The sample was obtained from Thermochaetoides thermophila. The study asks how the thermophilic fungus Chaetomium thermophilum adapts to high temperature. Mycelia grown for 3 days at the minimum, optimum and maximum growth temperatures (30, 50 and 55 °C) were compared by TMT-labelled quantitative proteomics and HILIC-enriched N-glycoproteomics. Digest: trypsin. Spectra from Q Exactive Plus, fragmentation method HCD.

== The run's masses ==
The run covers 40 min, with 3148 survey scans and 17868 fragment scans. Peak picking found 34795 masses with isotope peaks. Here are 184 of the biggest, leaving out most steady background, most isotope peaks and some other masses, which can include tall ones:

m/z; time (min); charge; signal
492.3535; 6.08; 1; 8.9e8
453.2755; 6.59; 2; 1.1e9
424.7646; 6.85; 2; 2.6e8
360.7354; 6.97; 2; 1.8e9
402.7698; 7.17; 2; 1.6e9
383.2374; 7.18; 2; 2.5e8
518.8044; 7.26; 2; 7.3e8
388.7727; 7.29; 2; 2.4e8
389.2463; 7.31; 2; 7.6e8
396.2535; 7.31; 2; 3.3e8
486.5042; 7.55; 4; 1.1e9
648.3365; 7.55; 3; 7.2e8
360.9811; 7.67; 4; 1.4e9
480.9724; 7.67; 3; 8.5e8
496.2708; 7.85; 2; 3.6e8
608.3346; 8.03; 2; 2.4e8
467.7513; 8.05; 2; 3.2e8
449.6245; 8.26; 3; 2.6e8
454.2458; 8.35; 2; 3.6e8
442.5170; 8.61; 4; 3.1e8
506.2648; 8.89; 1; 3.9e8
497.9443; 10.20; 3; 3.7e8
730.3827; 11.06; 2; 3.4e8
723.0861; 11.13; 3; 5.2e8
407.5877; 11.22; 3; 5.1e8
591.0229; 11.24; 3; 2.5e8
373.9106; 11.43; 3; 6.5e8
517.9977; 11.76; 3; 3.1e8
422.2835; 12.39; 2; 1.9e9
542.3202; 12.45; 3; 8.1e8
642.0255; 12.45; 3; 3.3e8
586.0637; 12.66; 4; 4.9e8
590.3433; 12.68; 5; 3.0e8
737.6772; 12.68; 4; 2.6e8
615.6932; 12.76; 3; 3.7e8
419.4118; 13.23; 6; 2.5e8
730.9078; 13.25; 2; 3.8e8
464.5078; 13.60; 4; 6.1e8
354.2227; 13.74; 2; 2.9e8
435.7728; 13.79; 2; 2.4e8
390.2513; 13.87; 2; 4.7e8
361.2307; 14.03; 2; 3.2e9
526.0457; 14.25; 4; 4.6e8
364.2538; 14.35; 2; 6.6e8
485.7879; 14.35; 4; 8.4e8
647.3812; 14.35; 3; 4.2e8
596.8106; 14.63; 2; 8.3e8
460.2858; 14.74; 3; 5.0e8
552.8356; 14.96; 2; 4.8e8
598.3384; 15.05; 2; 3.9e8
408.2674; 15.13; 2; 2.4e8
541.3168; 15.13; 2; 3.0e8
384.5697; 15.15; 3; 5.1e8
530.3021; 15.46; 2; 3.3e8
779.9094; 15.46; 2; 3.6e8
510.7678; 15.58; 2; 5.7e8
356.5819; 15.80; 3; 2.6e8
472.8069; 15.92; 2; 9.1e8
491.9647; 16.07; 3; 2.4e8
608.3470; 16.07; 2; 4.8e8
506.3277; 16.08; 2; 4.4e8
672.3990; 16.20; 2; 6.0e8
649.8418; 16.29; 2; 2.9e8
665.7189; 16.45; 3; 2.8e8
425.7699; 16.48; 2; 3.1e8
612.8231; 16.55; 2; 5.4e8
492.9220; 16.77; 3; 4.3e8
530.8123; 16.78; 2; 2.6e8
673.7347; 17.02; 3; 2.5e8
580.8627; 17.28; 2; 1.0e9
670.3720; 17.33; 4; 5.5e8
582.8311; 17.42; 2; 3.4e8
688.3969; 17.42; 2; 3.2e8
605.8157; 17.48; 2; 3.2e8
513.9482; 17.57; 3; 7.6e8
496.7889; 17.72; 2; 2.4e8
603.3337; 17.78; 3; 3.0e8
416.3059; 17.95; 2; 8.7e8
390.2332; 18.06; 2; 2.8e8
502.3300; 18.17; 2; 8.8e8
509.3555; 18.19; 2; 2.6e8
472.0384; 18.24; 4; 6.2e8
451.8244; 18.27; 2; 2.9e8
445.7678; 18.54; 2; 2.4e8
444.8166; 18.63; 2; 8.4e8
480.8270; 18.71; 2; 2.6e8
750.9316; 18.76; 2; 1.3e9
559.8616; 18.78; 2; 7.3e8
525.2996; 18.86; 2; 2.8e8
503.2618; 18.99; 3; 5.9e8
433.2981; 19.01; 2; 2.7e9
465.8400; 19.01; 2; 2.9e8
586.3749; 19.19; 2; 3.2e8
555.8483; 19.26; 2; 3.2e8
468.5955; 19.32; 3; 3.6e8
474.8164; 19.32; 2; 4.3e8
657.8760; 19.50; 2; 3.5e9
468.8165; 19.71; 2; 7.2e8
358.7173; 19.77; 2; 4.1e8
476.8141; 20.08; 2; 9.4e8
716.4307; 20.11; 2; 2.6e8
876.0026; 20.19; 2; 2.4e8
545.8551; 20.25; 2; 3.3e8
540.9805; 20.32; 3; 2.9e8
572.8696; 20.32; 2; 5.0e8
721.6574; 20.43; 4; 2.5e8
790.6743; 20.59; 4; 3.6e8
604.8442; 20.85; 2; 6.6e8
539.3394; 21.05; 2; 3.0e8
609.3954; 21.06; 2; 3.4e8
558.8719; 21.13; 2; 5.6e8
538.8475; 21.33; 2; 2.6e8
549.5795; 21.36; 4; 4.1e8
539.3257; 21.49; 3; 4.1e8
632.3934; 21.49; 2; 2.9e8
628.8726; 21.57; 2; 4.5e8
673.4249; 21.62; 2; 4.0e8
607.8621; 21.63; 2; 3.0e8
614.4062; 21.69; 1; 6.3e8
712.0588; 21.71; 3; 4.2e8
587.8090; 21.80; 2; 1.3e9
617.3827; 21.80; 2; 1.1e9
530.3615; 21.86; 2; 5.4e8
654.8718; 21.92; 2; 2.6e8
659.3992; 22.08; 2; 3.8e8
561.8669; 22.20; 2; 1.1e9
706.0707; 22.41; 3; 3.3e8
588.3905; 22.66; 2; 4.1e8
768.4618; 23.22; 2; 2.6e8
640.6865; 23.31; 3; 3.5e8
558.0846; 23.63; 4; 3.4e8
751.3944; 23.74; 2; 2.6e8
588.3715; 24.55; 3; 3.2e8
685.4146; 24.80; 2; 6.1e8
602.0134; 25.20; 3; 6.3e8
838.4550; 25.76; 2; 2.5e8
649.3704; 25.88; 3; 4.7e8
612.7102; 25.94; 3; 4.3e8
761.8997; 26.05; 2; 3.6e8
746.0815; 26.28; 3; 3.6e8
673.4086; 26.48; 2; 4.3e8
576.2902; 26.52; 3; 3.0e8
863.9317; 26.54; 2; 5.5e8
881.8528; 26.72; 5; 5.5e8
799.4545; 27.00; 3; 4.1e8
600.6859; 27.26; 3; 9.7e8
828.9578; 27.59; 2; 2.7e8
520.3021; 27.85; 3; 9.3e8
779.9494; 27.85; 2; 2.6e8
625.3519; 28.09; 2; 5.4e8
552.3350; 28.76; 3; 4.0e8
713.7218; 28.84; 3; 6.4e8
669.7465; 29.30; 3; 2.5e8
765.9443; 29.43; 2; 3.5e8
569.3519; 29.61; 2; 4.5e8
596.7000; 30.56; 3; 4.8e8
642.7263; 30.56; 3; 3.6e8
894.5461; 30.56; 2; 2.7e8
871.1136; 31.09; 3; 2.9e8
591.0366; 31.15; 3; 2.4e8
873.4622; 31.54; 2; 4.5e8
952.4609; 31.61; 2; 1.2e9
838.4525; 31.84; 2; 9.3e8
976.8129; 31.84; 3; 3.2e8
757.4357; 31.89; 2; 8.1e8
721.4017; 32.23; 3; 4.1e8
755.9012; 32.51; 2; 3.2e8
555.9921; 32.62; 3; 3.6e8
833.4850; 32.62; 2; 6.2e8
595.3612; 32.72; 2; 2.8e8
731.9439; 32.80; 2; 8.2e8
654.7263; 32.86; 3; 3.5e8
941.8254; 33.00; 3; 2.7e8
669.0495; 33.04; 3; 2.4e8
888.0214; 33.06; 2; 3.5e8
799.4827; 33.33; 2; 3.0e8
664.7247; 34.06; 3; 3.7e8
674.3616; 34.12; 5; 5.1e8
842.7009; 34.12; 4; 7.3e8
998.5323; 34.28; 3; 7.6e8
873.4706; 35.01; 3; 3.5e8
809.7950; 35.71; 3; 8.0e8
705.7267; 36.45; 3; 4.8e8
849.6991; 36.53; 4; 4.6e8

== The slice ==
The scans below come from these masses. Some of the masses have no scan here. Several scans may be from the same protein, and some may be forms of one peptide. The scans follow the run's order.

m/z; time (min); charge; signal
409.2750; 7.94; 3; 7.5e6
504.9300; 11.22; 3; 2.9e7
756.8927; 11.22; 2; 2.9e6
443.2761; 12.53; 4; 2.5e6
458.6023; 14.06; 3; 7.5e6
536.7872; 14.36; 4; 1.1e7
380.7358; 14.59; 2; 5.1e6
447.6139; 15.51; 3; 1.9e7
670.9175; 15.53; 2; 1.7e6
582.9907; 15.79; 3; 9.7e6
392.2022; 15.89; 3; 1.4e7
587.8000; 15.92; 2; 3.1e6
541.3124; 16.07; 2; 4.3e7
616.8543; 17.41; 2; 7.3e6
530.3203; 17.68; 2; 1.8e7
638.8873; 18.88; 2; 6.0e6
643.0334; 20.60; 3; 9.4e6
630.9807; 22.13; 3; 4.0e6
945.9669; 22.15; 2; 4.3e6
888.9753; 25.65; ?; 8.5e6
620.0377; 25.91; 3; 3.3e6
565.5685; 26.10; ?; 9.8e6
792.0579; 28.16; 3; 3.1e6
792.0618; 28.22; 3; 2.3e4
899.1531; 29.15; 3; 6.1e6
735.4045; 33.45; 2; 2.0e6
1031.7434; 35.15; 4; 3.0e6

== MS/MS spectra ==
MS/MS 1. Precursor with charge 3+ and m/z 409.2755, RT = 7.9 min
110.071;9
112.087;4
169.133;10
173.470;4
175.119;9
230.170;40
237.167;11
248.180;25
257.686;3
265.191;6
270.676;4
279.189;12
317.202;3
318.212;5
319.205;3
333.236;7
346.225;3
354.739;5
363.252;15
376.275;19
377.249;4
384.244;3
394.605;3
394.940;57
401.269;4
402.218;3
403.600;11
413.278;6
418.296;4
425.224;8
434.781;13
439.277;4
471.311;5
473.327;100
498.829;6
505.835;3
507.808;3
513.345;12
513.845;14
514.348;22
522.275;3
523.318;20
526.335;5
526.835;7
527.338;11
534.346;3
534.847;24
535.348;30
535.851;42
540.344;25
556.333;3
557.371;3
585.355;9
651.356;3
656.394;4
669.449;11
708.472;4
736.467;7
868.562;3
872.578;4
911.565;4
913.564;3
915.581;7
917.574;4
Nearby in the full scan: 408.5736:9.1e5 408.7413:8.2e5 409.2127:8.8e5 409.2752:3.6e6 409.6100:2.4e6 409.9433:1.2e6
Assignment: no confident match

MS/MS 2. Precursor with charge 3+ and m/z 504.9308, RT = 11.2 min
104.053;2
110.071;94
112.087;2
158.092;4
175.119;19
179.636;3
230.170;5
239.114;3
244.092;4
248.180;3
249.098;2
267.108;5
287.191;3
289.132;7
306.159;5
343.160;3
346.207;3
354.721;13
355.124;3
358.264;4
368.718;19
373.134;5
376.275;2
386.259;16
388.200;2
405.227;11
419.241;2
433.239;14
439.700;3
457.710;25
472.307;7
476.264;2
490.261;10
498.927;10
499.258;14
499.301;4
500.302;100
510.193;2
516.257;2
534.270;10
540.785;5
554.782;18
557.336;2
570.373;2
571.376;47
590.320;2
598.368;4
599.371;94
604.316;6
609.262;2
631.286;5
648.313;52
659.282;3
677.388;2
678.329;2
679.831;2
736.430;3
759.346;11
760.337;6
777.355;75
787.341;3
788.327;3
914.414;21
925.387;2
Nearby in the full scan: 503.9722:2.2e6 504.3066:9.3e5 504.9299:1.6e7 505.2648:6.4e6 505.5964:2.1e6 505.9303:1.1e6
Assignment: [+229.1629]-GVNVHENEVMR
Confidence: confident, 99%
Lower-ranked matches: n/a
Protein: Coronin (CTHT_0070970, G0SFI7, Chaetomium thermophilum)
Peak labels: [(500.30, "b3"), (599.37, "b4"), (110.07, "imm H"), (777.36, "y6"), (648.31, "y5"), (571.38, "a4"), (457.71, "y7(2+)"), (914.41, "y7"), (175.12, "y1"), (368.72, "b5(2+)"), (554.78, "b8(2+)"), (386.26, "b2"), (433.24, "b6(2+)"), (499.26, "precursor-NH3(3+)"), (405.23, "y3"), (759.35, "y6-H2O"), (498.93, "precursor-H2O(3+)"), (490.26, "b7(2+)"), (534.27, "y4"), (472.31, "a3"), (289.13, "y2-NH3"), (604.32, "b9(2+)"), (306.16, "y2"), (631.29, "y5-NH3"), (267.11, "int HE"), (230.17, "cleaved tag"), (373.13, "int ENE"), (158.09, "y1-NH3"), (244.09, "int EN"), (358.26, "a2"), (736.43, "b5"), (287.19, "b1"), (343.16, "int NEV"), (239.11, "int HE-CO"), (355.12, "int ENE-H2O"), (516.26, "y4-H2O"), (388.20, "y3-NH3"), (510.19, "int HENE"), (249.10, "int HE-H2O"), (104.05, "imm M"), (112.09, "imm R-NH3")]

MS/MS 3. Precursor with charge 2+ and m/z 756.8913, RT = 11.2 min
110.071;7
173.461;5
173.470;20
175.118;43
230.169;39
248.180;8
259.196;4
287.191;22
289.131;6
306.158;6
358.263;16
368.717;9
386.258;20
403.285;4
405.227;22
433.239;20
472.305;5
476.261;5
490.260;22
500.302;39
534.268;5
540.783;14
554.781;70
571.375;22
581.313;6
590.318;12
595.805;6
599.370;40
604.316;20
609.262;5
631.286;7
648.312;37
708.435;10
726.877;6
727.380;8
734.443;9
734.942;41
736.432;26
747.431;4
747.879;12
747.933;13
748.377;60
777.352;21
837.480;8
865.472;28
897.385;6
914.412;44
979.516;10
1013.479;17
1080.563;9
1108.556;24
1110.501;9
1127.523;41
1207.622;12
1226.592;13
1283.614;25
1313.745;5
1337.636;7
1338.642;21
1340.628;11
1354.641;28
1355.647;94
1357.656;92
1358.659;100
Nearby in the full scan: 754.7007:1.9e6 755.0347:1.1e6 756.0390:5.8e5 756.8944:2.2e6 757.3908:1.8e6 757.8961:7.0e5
Same neutral mass as scan 2, in a different charge state and at about the same time. Shared peaks include that scan's b9(2+), y1, y2, y3, y4, y5, y6 and y7.
Assignment: [+229.1629]-GVNVHENEVMR
Confidence: confident, 99%
Lower-ranked matches: n/a
Protein: Coronin (CTHT_0070970, G0SFI7, Chaetomium thermophilum)
Peak labels: [(554.78, "b8(2+)"), (748.38, "precursor-NH3(2+)"), (914.41, "y7"), (175.12, "y1"), (1127.52, "y9"), (599.37, "b4"), (230.17, "cleaved tag"), (500.30, "b3"), (648.31, "y5"), (865.47, "b6"), (736.43, "b5"), (1108.56, "b8"), (405.23, "y3"), (571.38, "a4"), (490.26, "b7(2+)"), (287.19, "b1"), (777.35, "y6"), (604.32, "b9(2+)"), (386.26, "b2"), (433.24, "b6(2+)"), (1013.48, "y8"), (358.26, "a2"), (1226.59, "y10"), (747.88, "precursor-H2O(2+)"), (1207.62, "b9"), (708.44, "a5"), (979.52, "b7"), (1110.50, "y9-NH3"), (368.72, "b5(2+)"), (1080.56, "a8"), (837.48, "a6"), (110.07, "imm H"), (631.29, "y5-NH3"), (289.13, "y2-NH3"), (595.81, "b9-NH3(2+)"), (306.16, "y2"), (897.39, "y7-NH3"), (534.27, "y4"), (472.31, "a3"), (259.20, "a1")]

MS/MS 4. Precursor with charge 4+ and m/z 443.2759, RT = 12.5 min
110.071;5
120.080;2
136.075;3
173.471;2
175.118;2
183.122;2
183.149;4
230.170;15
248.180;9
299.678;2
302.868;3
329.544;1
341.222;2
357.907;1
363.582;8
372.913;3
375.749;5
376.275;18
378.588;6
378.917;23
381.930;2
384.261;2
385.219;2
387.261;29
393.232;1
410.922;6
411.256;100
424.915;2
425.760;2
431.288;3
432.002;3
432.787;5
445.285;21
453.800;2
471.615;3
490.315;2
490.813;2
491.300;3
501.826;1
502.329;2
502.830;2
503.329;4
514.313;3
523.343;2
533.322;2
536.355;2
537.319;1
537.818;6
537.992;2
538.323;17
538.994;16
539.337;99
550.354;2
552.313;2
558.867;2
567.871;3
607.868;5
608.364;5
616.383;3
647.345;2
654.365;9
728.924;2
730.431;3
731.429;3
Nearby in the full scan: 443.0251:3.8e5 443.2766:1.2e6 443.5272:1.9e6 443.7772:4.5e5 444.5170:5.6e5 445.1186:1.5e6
Assignment: [+229.1629]-YK[+229.1629]RPIN[+0.9840]YK[+229.1629]
Confidence: confident, 99%
Lower-ranked matches: n/a
Protein: SH3b domain-containing protein (CTHT_0064900, G0SG36, Chaetomium thermophilum)
Peak labels: [(411.26, "b6(3+)"), (539.34, "y2"), (445.29, "b3-NH3(2+)"), (376.28, "y1"), (230.17, "cleaved tag"), (654.37, "y3"), (375.75, "b2(2+)"), (608.36, "b6-NH3(2+) M+1"), (607.87, "b6-NH3(2+)"), (616.38, "b6(2+)"), (136.08, "imm Y"), (372.91, "b5(3+)"), (302.87, "b3(3+)"), (558.87, "b5(2+)"), (453.80, "b3(2+)"), (550.35, "b5-NH3(2+)"), (502.33, "b4(2+)"), (393.23, "b1")]

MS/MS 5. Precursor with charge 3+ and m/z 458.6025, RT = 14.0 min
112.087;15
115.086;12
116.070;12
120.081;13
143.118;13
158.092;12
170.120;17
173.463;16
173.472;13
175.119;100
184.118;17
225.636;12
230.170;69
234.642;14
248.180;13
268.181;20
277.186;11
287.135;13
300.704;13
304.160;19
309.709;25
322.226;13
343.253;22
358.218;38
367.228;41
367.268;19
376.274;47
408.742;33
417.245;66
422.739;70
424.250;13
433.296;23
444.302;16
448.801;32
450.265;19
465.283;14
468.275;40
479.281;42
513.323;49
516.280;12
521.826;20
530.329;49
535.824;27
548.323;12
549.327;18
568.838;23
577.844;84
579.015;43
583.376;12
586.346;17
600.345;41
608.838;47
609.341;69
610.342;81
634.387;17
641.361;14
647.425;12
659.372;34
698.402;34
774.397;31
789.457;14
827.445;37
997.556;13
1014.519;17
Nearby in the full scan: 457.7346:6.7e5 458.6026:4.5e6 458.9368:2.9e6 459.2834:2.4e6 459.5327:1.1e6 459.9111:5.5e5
Assignment: [+229.1629]-ITRDEIIER
Confidence: confident, 99%
Lower-ranked matches: n/a
Protein: SH3b domain-containing protein (CTHT_0064900, G0SG36, Chaetomium thermophilum)
Peak labels: [(175.12, "y1"), (422.74, "b5(2+)"), (230.17, "cleaved tag"), (417.25, "y3"), (530.33, "y4"), (479.28, "b6(2+)"), (600.35, "b8(2+)"), (358.22, "b4(2+)"), (827.45, "b5-NH3"), (659.37, "y5"), (698.40, "b4-NH3"), (774.40, "y6"), (535.82, "b7(2+)"), (343.25, "b1"), (304.16, "y2"), (1014.52, "y8-NH3"), (444.30, "b2"), (112.09, "imm R-NH3"), (641.36, "y5-H2O"), (300.70, "b3(2+)"), (287.14, "y2-NH3"), (516.28, "y8(2+)"), (583.38, "b3-NH3"), (158.09, "y1-NH3")]

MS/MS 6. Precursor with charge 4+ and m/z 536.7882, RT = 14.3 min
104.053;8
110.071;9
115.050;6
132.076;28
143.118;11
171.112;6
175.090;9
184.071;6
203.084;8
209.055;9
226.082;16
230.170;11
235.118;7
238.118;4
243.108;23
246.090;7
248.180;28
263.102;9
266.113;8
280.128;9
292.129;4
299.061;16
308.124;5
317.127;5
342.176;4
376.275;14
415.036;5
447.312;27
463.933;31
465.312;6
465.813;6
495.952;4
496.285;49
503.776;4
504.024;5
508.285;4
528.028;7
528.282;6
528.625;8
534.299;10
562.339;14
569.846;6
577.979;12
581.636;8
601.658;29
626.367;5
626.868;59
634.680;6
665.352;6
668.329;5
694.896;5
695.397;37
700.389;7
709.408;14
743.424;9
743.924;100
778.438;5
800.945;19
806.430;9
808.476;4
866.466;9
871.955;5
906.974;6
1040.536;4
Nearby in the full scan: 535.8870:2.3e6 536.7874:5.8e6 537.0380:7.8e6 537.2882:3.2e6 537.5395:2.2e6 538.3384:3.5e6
Assignment: unknown

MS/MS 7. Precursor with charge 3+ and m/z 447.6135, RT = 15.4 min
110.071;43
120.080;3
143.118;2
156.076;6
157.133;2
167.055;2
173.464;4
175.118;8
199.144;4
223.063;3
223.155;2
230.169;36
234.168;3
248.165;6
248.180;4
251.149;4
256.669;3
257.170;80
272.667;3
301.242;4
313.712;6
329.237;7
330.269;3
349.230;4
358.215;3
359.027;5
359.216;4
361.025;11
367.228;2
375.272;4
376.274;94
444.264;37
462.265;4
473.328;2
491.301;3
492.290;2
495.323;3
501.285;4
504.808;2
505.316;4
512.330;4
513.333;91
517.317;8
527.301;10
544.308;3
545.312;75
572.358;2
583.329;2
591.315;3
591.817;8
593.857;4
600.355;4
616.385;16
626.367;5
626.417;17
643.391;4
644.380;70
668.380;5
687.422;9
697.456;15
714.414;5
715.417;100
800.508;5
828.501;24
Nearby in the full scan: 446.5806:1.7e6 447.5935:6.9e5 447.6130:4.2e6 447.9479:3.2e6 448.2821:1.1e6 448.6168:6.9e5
Assignment: [+229.1629]-VDTVALHK[+229.1629]
Confidence: confident, 99%
Lower-ranked matches: n/a
Protein: HPt domain-containing protein (CTHT_0013690, G0S1I2, Chaetomium thermophilum)
Peak labels: [(715.42, "b5"), (376.27, "y1"), (513.33, "y2"), (257.17, "y2(2+)"), (545.31, "b3"), (644.38, "b4"), (110.07, "imm H"), (444.26, "b2"), (230.17, "cleaved tag"), (828.50, "b6"), (626.42, "y3"), (616.39, "a4"), (697.46, "y4"), (527.30, "b3-H2O"), (687.42, "a5"), (517.32, "a3"), (329.24, "b1"), (313.71, "y3(2+)"), (800.51, "a6"), (626.37, "b4-H2O"), (349.23, "y4(2+)"), (301.24, "a1"), (251.15, "int LH"), (495.32, "y2-H2O"), (223.16, "int LH-CO")]

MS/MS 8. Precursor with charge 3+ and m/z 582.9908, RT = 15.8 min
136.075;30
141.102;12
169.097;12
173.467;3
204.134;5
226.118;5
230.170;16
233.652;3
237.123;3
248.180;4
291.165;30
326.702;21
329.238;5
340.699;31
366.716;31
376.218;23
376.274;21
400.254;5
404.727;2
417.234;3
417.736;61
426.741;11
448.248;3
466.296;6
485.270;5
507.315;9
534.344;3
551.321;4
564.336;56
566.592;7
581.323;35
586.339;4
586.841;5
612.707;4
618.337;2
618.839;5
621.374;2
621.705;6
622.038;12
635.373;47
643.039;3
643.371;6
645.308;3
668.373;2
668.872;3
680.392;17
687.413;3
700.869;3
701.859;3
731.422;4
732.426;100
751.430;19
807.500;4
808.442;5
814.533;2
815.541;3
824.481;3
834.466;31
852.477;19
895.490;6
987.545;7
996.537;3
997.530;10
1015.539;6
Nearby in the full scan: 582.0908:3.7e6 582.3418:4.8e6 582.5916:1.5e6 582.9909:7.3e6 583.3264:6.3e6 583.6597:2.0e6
Assignment: [+229.1629]-VHDVATYPAGMK[+229.1629]
Confidence: confident, 99%
Lower-ranked matches: n/a
Protein: Heat shock protein 70-like protein (CTHT_0015230, G0S1X9, Chaetomium thermophilum)
Peak labels: [(732.43, "y5"), (417.74, "b6-H2O(2+)"), (564.34, "y3"), (635.37, "y4"), (581.32, "b3"), (340.70, "b4(2+)"), (834.47, "b6-H2O"), (366.72, "y5(2+)"), (291.17, "b3(2+)"), (136.08, "imm Y"), (376.22, "b5(2+)"), (376.27, "y1"), (751.43, "b5"), (852.48, "b6"), (680.39, "b4"), (230.17, "cleaved tag"), (141.10, "int PA-CO"), (169.10, "int PA"), (426.74, "b6(2+)"), (997.53, "b7-H2O"), (507.32, "y2"), (987.55, "a7"), (1015.54, "b7"), (895.49, "y6"), (466.30, "b2"), (226.12, "int PAG"), (329.24, "b1"), (233.65, "b2(2+)"), (448.25, "y6(2+)"), (824.48, "a6"), (996.54, "y7")]

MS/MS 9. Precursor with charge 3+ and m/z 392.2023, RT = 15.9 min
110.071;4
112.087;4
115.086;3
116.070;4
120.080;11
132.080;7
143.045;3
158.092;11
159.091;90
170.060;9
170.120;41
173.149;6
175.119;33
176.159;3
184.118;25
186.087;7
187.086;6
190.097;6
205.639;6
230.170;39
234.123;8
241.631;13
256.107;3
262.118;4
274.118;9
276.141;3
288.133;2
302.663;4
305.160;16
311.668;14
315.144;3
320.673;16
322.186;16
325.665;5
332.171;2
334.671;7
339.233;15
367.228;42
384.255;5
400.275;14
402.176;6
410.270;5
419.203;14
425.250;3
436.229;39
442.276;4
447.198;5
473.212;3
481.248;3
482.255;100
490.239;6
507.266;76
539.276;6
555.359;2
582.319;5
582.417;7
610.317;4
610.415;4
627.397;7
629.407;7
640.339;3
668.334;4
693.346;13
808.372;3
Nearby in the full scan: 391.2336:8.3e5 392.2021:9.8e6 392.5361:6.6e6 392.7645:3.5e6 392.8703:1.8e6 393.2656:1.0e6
Assignment: [+229.1629]-HDWANFR
Confidence: confident, 99%
Lower-ranked matches: n/a
Protein: sphingolipid C(9)-methyltransferase (CTHT_0071450, G0SFN1, Chaetomium thermophilum)
Peak labels: [(482.26, "b2"), (159.09, "imm W"), (507.27, "y4"), (367.23, "b1"), (230.17, "cleaved tag"), (436.23, "y3"), (175.12, "y1"), (184.12, "b1(2+)"), (305.16, "y2-NH3"), (322.19, "y2"), (339.23, "a1"), (419.20, "y3-NH3"), (241.63, "b2(2+)"), (693.35, "y5"), (158.09, "y1-NH3"), (120.08, "imm F"), (234.12, "int NF-CO"), (334.67, "b3(2+)"), (186.09, "int AN"), (490.24, "y4-NH3"), (325.67, "b3-H2O(2+)"), (110.07, "imm H"), (668.33, "b3"), (112.09, "imm R-NH3"), (262.12, "int NF"), (808.37, "y6"), (640.34, "a3")]

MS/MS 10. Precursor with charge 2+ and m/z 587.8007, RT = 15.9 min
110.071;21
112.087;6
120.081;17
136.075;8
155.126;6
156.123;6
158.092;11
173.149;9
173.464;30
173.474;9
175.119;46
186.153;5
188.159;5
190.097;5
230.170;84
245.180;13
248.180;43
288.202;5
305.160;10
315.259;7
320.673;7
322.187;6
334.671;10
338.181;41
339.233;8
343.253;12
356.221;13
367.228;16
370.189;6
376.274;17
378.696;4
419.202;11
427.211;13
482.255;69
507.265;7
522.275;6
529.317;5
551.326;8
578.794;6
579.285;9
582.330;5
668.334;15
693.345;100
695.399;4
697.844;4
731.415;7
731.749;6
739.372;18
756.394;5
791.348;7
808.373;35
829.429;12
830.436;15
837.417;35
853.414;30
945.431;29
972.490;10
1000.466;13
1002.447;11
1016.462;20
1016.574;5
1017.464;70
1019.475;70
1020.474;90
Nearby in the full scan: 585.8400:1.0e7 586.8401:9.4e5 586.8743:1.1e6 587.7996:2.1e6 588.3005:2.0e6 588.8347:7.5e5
Same neutral mass as scan 9, at another charge and at about the same time. The peaks in common include that scan's b1, b2, b3, y1, y2, y4, y5 and y6.
Assignment: [+229.1629]-HDWANFR
Confidence: confident, 99%
Lower-ranked matches: n/a
Protein: sphingolipid C(9)-methyltransferase (CTHT_0071450, G0SFN1, Chaetomium thermophilum)
Peak labels: [(693.35, "y5"), (230.17, "cleaved tag"), (482.26, "b2"), (175.12, "y1"), (808.37, "y6"), (853.41, "b5"), (110.07, "imm H"), (739.37, "b4"), (120.08, "imm F"), (367.23, "b1"), (668.33, "b3"), (427.21, "b5(2+)"), (158.09, "y1-NH3"), (419.20, "y3-NH3"), (305.16, "y2-NH3"), (579.29, "precursor-NH3(2+)"), (339.23, "a1"), (507.27, "y4"), (791.35, "y6-NH3"), (322.19, "y2"), (370.19, "b4(2+)"), (578.79, "precursor-H2O(2+)"), (112.09, "imm R-NH3")]

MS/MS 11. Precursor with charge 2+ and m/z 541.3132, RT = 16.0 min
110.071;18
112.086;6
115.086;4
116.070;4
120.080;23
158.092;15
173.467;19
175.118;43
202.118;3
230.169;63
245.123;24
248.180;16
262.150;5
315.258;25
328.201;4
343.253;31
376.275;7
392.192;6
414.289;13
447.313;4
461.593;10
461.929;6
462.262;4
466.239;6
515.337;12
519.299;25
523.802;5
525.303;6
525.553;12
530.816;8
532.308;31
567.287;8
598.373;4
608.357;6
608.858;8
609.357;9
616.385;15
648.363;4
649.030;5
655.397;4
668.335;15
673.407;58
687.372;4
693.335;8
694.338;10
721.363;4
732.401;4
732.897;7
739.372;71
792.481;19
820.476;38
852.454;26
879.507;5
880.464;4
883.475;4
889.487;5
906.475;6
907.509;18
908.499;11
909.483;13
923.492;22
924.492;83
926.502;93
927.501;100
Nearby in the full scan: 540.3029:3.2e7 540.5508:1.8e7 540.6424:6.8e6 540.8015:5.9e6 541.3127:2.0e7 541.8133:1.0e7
Assignment: [+229.1629]-IATTGFSR
Confidence: confident, 99%
Lower-ranked matches: n/a
Protein: Coronin (CTHT_0070970, G0SFI7, Chaetomium thermophilum)
Peak labels: [(739.37, "y7"), (230.17, "cleaved tag"), (673.41, "b5"), (175.12, "y1"), (820.48, "b6"), (343.25, "b1"), (532.31, "precursor-H2O(2+)"), (315.26, "a1"), (245.12, "y2-NH3"), (120.08, "imm F"), (792.48, "a6"), (907.51, "b7"), (158.09, "y1-NH3"), (616.39, "b4"), (668.34, "y6"), (414.29, "b2"), (515.34, "b3"), (567.29, "y5"), (466.24, "y4"), (392.19, "y3-NH3"), (112.09, "imm R-NH3"), (262.15, "y2"), (889.49, "b7-H2O"), (879.51, "a7"), (655.40, "b5-H2O"), (598.37, "b4-H2O"), (721.36, "y7-H2O")]

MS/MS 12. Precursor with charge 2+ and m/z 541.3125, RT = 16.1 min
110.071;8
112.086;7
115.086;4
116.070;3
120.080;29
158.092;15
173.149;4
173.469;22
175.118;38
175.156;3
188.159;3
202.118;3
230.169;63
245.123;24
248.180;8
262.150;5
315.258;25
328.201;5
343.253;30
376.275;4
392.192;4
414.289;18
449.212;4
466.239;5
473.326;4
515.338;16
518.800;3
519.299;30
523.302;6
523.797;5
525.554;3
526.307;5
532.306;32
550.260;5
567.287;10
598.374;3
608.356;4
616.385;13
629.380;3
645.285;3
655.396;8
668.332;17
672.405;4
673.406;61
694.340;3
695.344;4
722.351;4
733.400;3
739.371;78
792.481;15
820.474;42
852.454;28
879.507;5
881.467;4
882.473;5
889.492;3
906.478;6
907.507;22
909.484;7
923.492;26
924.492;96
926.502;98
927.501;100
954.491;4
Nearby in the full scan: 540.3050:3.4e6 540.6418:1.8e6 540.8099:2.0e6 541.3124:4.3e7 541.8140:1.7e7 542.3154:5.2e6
The same precursor as scan 11 and at about the same time. Shared peaks include scan 11's b6, b7, y1, y2, y4, y5, y6 and y7.
Assignment: [+229.1629]-IATTGFSR
Confidence: confident, 99%
Lower-ranked matches: n/a
Protein: Coronin (CTHT_0070970, G0SFI7, Chaetomium thermophilum)
Peak labels: [(739.37, "y7"), (230.17, "cleaved tag"), (673.41, "b5"), (820.47, "b6"), (175.12, "y1"), (532.31, "precursor-H2O(2+)"), (343.25, "b1"), (120.08, "imm F"), (315.26, "a1"), (245.12, "y2-NH3"), (907.51, "b7"), (414.29, "b2"), (668.33, "y6"), (515.34, "b3"), (792.48, "a6"), (158.09, "y1-NH3"), (616.39, "b4"), (567.29, "y5"), (655.40, "b5-H2O"), (112.09, "imm R-NH3"), (262.15, "y2"), (466.24, "y4"), (879.51, "a7"), (550.26, "y5-NH3"), (449.21, "y4-NH3"), (722.35, "y7-NH3"), (392.19, "y3-NH3"), (598.37, "b4-H2O"), (889.49, "b7-H2O")]

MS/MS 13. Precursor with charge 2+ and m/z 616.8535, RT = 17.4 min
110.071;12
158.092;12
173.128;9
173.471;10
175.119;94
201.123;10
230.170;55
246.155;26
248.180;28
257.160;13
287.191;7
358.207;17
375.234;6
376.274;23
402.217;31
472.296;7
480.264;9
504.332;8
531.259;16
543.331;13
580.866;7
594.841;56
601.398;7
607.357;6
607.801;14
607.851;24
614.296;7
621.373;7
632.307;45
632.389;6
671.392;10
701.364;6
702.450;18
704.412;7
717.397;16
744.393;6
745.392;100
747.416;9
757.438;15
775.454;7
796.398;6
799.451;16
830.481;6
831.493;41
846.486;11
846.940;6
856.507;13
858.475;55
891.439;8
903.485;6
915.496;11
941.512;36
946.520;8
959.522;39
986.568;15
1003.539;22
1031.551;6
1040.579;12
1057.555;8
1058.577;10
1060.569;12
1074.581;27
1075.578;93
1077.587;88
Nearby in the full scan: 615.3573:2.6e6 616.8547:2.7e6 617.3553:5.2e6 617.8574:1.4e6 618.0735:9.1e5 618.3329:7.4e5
Assignment: [+229.1629]-GDETIITVR
Confidence: confident, 99%
Lower-ranked matches: n/a
Protein: Glycogen debranching enzyme (CTHT_0056040, G0SC60, Chaetomium thermophilum)
Peak labels: [(745.39, "b5"), (175.12, "y1"), (230.17, "cleaved tag"), (858.48, "b6"), (632.31, "b4"), (831.49, "y7"), (959.52, "b7"), (941.51, "b7-H2O"), (402.22, "b2"), (607.85, "precursor-H2O(2+)"), (702.45, "y6"), (358.21, "y3-NH3"), (717.40, "a5"), (531.26, "b3"), (257.16, "y2-NH3"), (1040.58, "b8-H2O"), (158.09, "y1-NH3"), (201.12, "int TV"), (173.13, "int TV-CO"), (946.52, "y8"), (614.30, "b4-H2O"), (601.40, "y5"), (287.19, "b1"), (830.48, "a6"), (375.23, "y3")]

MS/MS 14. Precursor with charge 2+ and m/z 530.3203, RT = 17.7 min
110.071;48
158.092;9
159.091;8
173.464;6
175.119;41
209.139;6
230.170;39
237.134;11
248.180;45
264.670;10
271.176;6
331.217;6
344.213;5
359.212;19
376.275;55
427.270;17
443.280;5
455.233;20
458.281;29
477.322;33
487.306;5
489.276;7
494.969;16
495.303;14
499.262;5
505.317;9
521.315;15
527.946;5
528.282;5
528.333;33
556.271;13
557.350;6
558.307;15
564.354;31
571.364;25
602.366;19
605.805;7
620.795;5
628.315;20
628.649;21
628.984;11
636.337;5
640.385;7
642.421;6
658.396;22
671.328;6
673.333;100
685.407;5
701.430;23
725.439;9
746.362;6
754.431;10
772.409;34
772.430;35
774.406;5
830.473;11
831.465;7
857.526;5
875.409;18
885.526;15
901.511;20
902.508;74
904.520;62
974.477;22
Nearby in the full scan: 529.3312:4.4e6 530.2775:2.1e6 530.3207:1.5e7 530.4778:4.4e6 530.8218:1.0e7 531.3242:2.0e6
Assignment: [+229.1629]-EVLSNLR
Confidence: confident, 99%
Lower-ranked matches: n/a
Protein: Exportin-1 C-terminal domain-containing protein (CTHT_0002400, G0RZB7, Chaetomium thermophilum)
Peak labels: [(175.12, "y1"), (230.17, "cleaved tag"), (458.28, "b2"), (571.36, "b3"), (701.43, "y6"), (658.40, "b4"), (602.37, "y5"), (359.21, "b1"), (521.32, "precursor-H2O(2+)"), (885.53, "b6"), (754.43, "b5-H2O"), (158.09, "y1-NH3"), (640.39, "b4-H2O"), (489.28, "y4"), (271.18, "y2-NH3"), (331.22, "a1"), (857.53, "a6")]

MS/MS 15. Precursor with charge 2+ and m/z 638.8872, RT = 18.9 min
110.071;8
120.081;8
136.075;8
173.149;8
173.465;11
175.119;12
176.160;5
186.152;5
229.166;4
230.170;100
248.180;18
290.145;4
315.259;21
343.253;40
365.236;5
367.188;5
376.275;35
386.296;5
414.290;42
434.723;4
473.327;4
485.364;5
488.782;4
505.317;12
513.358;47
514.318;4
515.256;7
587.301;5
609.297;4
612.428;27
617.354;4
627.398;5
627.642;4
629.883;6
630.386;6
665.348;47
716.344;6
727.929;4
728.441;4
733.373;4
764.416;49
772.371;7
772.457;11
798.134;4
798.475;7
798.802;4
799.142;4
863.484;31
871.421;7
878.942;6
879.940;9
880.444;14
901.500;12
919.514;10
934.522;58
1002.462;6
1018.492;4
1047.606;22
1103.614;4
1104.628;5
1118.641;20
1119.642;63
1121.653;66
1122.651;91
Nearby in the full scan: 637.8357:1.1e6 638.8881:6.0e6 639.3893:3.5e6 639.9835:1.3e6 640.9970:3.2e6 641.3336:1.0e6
Assignment: [+229.1629]-LAVVC[+57.0215]EK[+229.1629]
Confidence: confident, 99%
Lower-ranked matches: n/a
Protein: sphingolipid C(9)-methyltransferase (CTHT_0071450, G0SFN1, Chaetomium thermophilum)
Peak labels: [(230.17, "cleaved tag"), (934.52, "y6"), (764.42, "y4"), (513.36, "b3"), (665.35, "y3"), (414.29, "b2"), (343.25, "b1"), (376.28, "y1"), (863.48, "y5"), (612.43, "b4"), (315.26, "a1"), (901.50, "b6"), (505.32, "y2"), (772.46, "b5"), (629.88, "precursor-H2O(2+)"), (630.39, "precursor-H2O(2+) M+1"), (386.30, "a2"), (485.36, "a3")]

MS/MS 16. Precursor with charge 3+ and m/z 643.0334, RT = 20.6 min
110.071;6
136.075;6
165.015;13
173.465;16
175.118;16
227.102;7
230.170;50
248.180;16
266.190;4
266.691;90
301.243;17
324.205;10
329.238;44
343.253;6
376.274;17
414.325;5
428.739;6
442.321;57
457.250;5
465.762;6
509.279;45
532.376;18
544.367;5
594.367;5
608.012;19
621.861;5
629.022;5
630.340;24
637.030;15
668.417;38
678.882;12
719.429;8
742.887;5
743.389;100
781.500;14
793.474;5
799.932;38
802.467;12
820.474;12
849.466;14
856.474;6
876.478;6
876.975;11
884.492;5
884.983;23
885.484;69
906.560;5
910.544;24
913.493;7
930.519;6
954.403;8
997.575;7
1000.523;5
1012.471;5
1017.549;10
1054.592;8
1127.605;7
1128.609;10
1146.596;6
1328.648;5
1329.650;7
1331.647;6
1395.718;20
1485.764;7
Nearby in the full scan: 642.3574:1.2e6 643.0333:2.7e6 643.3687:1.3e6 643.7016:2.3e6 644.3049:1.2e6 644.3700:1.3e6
Assignment: [+229.1629]-VIPELESGPEDK[+229.1629]R
Confidence: confident, 99%
Lower-ranked matches: n/a
Protein: Methyltransferase domain-containing protein (CTHT_0046870, G0S9R5, Chaetomium thermophilum)
Peak labels: [(743.39, "y11(2+)"), (266.69, "y2(2+)"), (442.32, "b2"), (230.17, "cleaved tag"), (509.28, "y7(2+)"), (329.24, "b1"), (668.42, "b4"), (799.93, "y12(2+)"), (910.54, "b6"), (630.34, "y9(2+)"), (1395.72, "b11"), (532.38, "y2"), (301.24, "a1"), (175.12, "y1"), (637.03, "precursor-H2O(3+)"), (781.50, "b5"), (1017.55, "y7"), (324.21, "y3(2+)"), (1054.59, "b8"), (1485.76, "y11"), (227.10, "int PE"), (997.58, "b7"), (913.49, "y6-NH3"), (856.47, "y5-NH3"), (1146.60, "y8"), (930.52, "y6"), (465.76, "y6(2+)"), (428.74, "y5-NH3(2+)"), (457.25, "y6-NH3(2+)"), (1000.52, "y7-NH3"), (414.33, "a2")]

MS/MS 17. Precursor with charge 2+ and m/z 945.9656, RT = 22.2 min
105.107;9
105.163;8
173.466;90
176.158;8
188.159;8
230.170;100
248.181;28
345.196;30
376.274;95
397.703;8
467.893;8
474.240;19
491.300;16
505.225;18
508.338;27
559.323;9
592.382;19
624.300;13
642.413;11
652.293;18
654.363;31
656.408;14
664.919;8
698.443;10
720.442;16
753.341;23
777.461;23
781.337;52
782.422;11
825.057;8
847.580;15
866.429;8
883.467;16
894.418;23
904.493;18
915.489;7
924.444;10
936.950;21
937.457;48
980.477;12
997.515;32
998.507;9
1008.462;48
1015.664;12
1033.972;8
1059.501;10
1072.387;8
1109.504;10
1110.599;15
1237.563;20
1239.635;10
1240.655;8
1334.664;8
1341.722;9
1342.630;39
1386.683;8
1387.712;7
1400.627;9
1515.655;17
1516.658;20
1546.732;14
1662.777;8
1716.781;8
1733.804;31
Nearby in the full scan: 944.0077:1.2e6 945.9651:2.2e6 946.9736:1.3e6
Assignment: [+229.1629]-DC[+57.0215]FELNTQYDK[+229.1629]
Confidence: confident, 99%
Lower-ranked matches: n/a
Protein: Exportin-1 C-terminal domain-containing protein (CTHT_0002400, G0RZB7, Chaetomium thermophilum)
Peak labels: [(230.17, "cleaved tag"), (376.27, "y1"), (781.34, "b4"), (1008.46, "b6"), (937.46, "precursor-NH3(2+)"), (997.52, "y6"), (654.36, "y3"), (345.20, "b1"), (753.34, "a4"), (894.42, "b5"), (1516.66, "b10 M+1"), (1237.56, "b8"), (505.23, "b2"), (652.29, "b3"), (1515.66, "b10"), (491.30, "y2"), (883.47, "y5"), (1110.60, "y7"), (1546.73, "y10"), (624.30, "a3"), (980.48, "y6-NH3"), (782.42, "y4"), (1239.64, "y8"), (1109.50, "b7"), (1400.63, "b9"), (866.43, "a5")]

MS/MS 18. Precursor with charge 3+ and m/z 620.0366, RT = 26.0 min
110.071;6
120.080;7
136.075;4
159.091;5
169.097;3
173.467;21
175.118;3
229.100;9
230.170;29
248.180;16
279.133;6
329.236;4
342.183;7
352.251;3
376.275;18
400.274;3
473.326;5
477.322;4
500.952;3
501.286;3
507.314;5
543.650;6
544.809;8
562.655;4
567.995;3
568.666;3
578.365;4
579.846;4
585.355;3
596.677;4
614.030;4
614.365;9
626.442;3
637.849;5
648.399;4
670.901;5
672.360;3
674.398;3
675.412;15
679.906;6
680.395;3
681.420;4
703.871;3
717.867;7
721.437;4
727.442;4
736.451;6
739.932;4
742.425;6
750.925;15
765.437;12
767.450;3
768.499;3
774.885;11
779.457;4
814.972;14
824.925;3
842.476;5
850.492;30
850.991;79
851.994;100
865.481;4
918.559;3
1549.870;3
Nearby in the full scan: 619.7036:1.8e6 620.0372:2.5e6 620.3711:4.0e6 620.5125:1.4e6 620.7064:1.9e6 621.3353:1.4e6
Assignment: unassigned

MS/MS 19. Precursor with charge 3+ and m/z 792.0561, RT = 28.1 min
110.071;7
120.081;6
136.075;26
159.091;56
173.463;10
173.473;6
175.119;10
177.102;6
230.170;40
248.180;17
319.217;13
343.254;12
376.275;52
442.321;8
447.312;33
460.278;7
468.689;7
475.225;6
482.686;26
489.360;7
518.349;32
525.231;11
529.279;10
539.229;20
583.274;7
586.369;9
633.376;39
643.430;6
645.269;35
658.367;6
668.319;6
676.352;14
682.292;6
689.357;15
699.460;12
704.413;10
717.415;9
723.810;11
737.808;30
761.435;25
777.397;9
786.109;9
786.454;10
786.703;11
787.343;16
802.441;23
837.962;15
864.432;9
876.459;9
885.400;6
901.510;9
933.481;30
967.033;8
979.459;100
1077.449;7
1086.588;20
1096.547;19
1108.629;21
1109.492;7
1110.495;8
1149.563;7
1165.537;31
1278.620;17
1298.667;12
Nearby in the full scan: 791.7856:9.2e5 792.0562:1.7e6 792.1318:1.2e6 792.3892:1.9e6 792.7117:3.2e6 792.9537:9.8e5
Assignment: [+229.1629]-MVSETSDWLYGDGADAAK[+229.1629]
Confidence: confident, 99%
Lower-ranked matches: n/a
Protein: Heat shock protein 70-like protein (CTHT_0015230, G0S1X9, Chaetomium thermophilum)
Peak labels: [(979.46, "b7"), (159.09, "imm W"), (376.28, "y1"), (230.17, "cleaved tag"), (633.38, "y4"), (447.31, "y2"), (518.35, "y3"), (1165.54, "b8"), (933.48, "y8"), (136.08, "imm Y"), (761.44, "y6"), (1096.55, "y9"), (1278.62, "b9"), (689.36, "y11-H2O(2+)"), (676.35, "b4"), (704.41, "y5"), (876.46, "y7"), (777.40, "b5"), (864.43, "b6"), (460.28, "b2")]

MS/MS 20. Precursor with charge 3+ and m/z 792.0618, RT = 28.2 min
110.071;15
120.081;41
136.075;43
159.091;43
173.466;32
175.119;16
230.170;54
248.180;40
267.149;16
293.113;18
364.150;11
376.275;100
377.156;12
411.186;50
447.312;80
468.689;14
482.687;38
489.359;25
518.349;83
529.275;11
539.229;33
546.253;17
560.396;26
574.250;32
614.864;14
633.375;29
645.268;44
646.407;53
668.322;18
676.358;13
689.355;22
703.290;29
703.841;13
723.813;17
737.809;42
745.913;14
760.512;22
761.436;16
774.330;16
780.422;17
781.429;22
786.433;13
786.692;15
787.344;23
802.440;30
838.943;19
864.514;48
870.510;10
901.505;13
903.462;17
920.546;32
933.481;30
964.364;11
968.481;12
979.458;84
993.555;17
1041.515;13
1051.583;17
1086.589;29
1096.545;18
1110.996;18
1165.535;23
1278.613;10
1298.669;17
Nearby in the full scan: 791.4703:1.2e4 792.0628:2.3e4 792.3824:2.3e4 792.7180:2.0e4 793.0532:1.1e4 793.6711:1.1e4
Same precursor as scan 19 and at about the same time. The peaks in common include scan 19's b9, y1, y2, y3, y4, y6, y8 and y9.
Assignment: [+229.1629]-MVSETSDWLYGDGADAAK[+229.1629]
Confidence: probable, 90%
Lower-ranked matches: n/a
Protein: Heat shock protein 70-like protein (CTHT_0015230, G0S1X9, Chaetomium thermophilum)
Peak labels: [(376.28, "y1"), (979.46, "b7"), (518.35, "y3"), (447.31, "y2"), (230.17, "cleaved tag"), (159.09, "imm W"), (136.08, "imm Y"), (933.48, "y8"), (633.38, "y4"), (1165.54, "b8"), (689.36, "y11-H2O(2+)"), (1096.55, "y9"), (761.44, "y6"), (676.36, "b4"), (1278.61, "b9")]

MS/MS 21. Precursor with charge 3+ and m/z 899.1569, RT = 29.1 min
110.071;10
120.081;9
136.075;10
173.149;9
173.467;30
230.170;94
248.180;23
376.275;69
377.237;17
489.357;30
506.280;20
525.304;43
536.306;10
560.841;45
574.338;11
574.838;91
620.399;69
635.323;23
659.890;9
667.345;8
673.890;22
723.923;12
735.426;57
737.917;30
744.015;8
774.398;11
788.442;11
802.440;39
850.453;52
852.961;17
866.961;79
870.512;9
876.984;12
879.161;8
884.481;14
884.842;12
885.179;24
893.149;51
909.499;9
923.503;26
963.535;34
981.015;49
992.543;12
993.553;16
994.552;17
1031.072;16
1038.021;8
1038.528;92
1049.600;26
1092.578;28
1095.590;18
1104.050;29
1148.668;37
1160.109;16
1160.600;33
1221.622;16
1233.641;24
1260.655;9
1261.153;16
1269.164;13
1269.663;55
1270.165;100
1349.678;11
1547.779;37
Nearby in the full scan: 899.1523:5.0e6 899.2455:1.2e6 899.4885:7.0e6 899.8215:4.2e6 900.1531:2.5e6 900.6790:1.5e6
Assignment: [+229.1629]-FEEGK[+229.1629]VPTQEEIDDMLK[+229.1629]
Confidence: probable, 90%
Lower-ranked matches: n/a
Protein: Heat shock protein 70-like protein (CTHT_0015230, G0S1X9, Chaetomium thermophilum)
Peak labels: [(230.17, "cleaved tag"), (1038.53, "b14(2+)"), (574.84, "b6(2+)"), (866.96, "b11(2+)"), (620.40, "y3"), (376.28, "y1"), (735.43, "y4"), (850.45, "y5"), (893.15, "precursor-H2O(3+)"), (981.02, "b13(2+)"), (525.30, "b5(2+)"), (802.44, "b10(2+)"), (1148.67, "b6"), (1547.78, "y11"), (963.54, "y6"), (1160.60, "b16(2+)"), (737.92, "b9(2+)"), (489.36, "y2"), (1104.05, "b15(2+)"), (1092.58, "y7"), (1049.60, "b5"), (923.50, "b12(2+)"), (635.32, "b3"), (673.89, "b8(2+)"), (506.28, "b2"), (1095.59, "y15(2+)"), (377.24, "b1"), (993.55, "y13-H2O(2+)"), (1031.07, "y14(2+)"), (1160.11, "y16(2+)"), (1221.62, "y8"), (774.40, "y11(2+)"), (1349.68, "y9"), (120.08, "imm F")]

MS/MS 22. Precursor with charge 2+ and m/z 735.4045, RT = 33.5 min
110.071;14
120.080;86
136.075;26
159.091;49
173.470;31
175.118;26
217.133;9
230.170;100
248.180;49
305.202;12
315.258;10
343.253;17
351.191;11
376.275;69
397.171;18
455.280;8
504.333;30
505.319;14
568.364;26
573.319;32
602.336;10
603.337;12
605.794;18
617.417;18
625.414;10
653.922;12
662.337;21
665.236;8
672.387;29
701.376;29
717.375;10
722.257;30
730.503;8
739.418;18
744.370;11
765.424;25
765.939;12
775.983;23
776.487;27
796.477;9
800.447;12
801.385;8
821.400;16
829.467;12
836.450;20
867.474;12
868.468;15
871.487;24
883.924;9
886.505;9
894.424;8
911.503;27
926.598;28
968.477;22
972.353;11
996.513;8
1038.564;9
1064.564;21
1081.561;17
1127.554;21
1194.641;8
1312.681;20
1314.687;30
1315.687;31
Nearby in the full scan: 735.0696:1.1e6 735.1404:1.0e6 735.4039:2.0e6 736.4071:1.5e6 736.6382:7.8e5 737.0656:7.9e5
Assignment: [+229.1629]-LMEMSFIITR
Confidence: confident, 99%
Lower-ranked matches: n/a
Protein: Genetic interactor of prohibitins 3, mitochondrial (CTHT_0008650, G0S041, Chaetomium thermophilum)
Peak labels: [(230.17, "cleaved tag"), (120.08, "imm F"), (175.12, "y1"), (968.48, "b6"), (1127.55, "y9"), (1081.56, "b7"), (343.25, "b1"), (821.40, "b5"), (603.34, "b3"), (867.47, "y7"), (315.26, "a1"), (996.51, "y8"), (1194.64, "b8")]
Apparently also in the isolation window: [+229.1629]-SAAQNVAFFGLESFEK[+229.1629] (3+, m/z 735.06): y1 376.28, y2 505.32, b5 701.38, y4 739.42, b6 800.45, b7 871.49, y7 1038.56

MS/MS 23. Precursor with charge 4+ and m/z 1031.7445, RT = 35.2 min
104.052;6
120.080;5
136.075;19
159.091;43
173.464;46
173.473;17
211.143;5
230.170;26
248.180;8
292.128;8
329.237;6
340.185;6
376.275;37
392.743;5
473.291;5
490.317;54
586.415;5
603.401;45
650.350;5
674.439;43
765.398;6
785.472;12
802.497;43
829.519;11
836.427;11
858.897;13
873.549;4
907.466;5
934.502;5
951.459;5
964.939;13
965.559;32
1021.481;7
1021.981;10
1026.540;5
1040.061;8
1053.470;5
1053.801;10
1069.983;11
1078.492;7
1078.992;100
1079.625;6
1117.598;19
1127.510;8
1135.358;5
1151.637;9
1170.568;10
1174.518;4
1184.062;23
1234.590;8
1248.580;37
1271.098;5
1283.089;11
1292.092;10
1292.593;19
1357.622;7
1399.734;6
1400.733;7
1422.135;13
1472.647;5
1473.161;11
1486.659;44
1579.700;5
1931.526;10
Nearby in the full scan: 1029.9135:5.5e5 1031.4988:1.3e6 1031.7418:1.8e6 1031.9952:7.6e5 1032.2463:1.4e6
Assignment: [+229.1629]-VGYSEGESYTEERPDLDPIESMEEWYQALNK[+229.1629] with an M+1 precursor
Confidence: confident, 99%
Lower-ranked matches: n/a
Protein: Methyltransferase domain-containing protein (CTHT_0046870, G0S9R5, Chaetomium thermophilum)
Peak labels: [(1078.99, "b17(2+)"), (490.32, "y2"), (603.40, "y3"), (1486.66, "b24(2+)"), (802.50, "y5"), (674.44, "y4"), (159.09, "imm W"), (1248.58, "b20(2+)"), (376.28, "y1"), (965.56, "y6"), (230.17, "cleaved tag"), (1184.06, "b19(2+)"), (136.08, "imm Y"), (1292.59, "b21(2+) M+1"), (964.94, "b15(2+)"), (1422.14, "b23(2+)"), (858.90, "b13(2+)"), (785.47, "y5-NH3"), (1069.98, "b17-H2O(2+)"), (1283.09, "b21-H2O(2+)"), (1292.09, "b21(2+)"), (1021.98, "b16(2+) M+1"), (1151.64, "y7"), (292.13, "int YQ"), (1127.51, "b18(2+)"), (1357.62, "b22(2+)"), (1021.48, "b16(2+)"), (329.24, "b1"), (340.19, "int PIE"), (104.05, "imm M"), (765.40, "b5"), (1579.70, "b25(2+)"), (951.46, "b7"), (473.29, "y2-NH3"), (211.14, "int PI")]

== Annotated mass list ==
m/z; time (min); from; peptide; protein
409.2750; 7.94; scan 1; unknown; -
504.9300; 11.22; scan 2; [+229.1629]-GVNVHENEVMR; Coronin (G0SFI7)
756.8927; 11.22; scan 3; [+229.1629]-GVNVHENEVMR; Coronin (G0SFI7)
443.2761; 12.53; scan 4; [+229.1629]-YK[+229.1629]RPIN[+0.9840]YK[+229.1629]; SH3b domain-containing protein (G0SG36)
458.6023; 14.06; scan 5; [+229.1629]-ITRDEIIER; SH3b domain-containing protein (G0SG36)
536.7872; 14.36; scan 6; unknown; -
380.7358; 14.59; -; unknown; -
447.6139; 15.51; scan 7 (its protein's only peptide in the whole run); [+229.1629]-VDTVALHK[+229.1629]; HPt domain-containing protein (G0S1I2) (rests on one peptide)
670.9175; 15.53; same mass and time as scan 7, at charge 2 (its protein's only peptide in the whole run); [+229.1629]-VDTVALHK[+229.1629]; HPt domain-containing protein (G0S1I2) (rests on one peptide)
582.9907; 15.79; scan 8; [+229.1629]-VHDVATYPAGMK[+229.1629]; Heat shock protein 70-like protein (G0S1X9)
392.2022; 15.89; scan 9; [+229.1629]-HDWANFR; sphingolipid C(9)-methyltransferase (G0SFN1)
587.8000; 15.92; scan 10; [+229.1629]-HDWANFR; sphingolipid C(9)-methyltransferase (G0SFN1)
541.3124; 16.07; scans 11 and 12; [+229.1629]-IATTGFSR; Coronin (G0SFI7)
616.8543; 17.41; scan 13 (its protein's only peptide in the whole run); [+229.1629]-GDETIITVR; Glycogen debranching enzyme (G0SC60) (rests on one peptide)
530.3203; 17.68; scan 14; [+229.1629]-EVLSNLR; Exportin-1 C-terminal domain-containing protein (G0RZB7)
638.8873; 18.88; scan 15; [+229.1629]-LAVVC[+57.0215]EK[+229.1629]; sphingolipid C(9)-methyltransferase (G0SFN1)
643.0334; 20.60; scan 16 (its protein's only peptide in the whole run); [+229.1629]-VIPELESGPEDK[+229.1629]R; Methyltransferase domain-containing protein (G0S9R5) (rests on one peptide)
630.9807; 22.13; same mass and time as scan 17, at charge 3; [+229.1629]-DC[+57.0215]FELNTQYDK[+229.1629]; Exportin-1 C-terminal domain-containing protein (G0RZB7)
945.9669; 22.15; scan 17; [+229.1629]-DC[+57.0215]FELNTQYDK[+229.1629]; Exportin-1 C-terminal domain-containing protein (G0RZB7)
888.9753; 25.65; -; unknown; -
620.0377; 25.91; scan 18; unknown; -
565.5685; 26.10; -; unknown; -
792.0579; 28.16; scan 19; [+229.1629]-MVSETSDWLYGDGADAAK[+229.1629]; Heat shock protein 70-like protein (G0S1X9)
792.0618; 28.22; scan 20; [+229.1629]-MVSETSDWLYGDGADAAK[+229.1629]; Heat shock protein 70-like protein (G0S1X9)
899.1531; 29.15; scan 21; [+229.1629]-FEEGK[+229.1629]VPTQEEIDDMLK[+229.1629]; Heat shock protein 70-like protein (G0S1X9)
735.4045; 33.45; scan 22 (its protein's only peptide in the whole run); [+229.1629]-LMEMSFIITR; Genetic interactor of prohibitins 3, mitochondrial (G0S041) (rests on one peptide)
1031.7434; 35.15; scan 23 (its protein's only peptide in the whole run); [+229.1629]-VGYSEGESYTEERPDLDPIESMEEWYQALNK[+229.1629] with an M+1 precursor; Methyltransferase domain-containing protein (G0S9R5) (rests on one peptide)

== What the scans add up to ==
- Scans 2, 3, 11 and 12: 2 peptides of Coronin (CTHT_0070970, G0SFI7, Chaetomium thermophilum). These scans cover residues 237-244 and 327-337 of its 653 residues.
- Scans 4 and 5: 2 peptides of SH3b domain-containing protein (CTHT_0064900, G0SG36, Chaetomium thermophilum). These scans cover residues 112-120 and 230-237 of its 253 residues.
- Scans 8, 19, 20 and 21: 3 peptides of Heat shock protein 70-like protein (CTHT_0015230, G0S1X9, Chaetomium thermophilum). These scans cover residues 457-468, 737-754 and 987-1003 of its 1037 residues.
- Scans 9, 10 and 15: 2 peptides of sphingolipid C(9)-methyltransferase (CTHT_0071450, G0SFN1, Chaetomium thermophilum). These scans cover residues 171-177 and 249-255 of its 527 residues.
- Scans 14 and 17: 2 peptides of Exportin-1 C-terminal domain-containing protein (CTHT_0002400, G0RZB7, Chaetomium thermophilum). These scans cover residues 374-380 and 974-984 of its 1043 residues.
- Scans 16 and 23: 2 peptides of Methyltransferase domain-containing protein (CTHT_0046870, G0S9R5, Chaetomium thermophilum). These scans cover residues 91-103 and 192-222 of its 237 residues.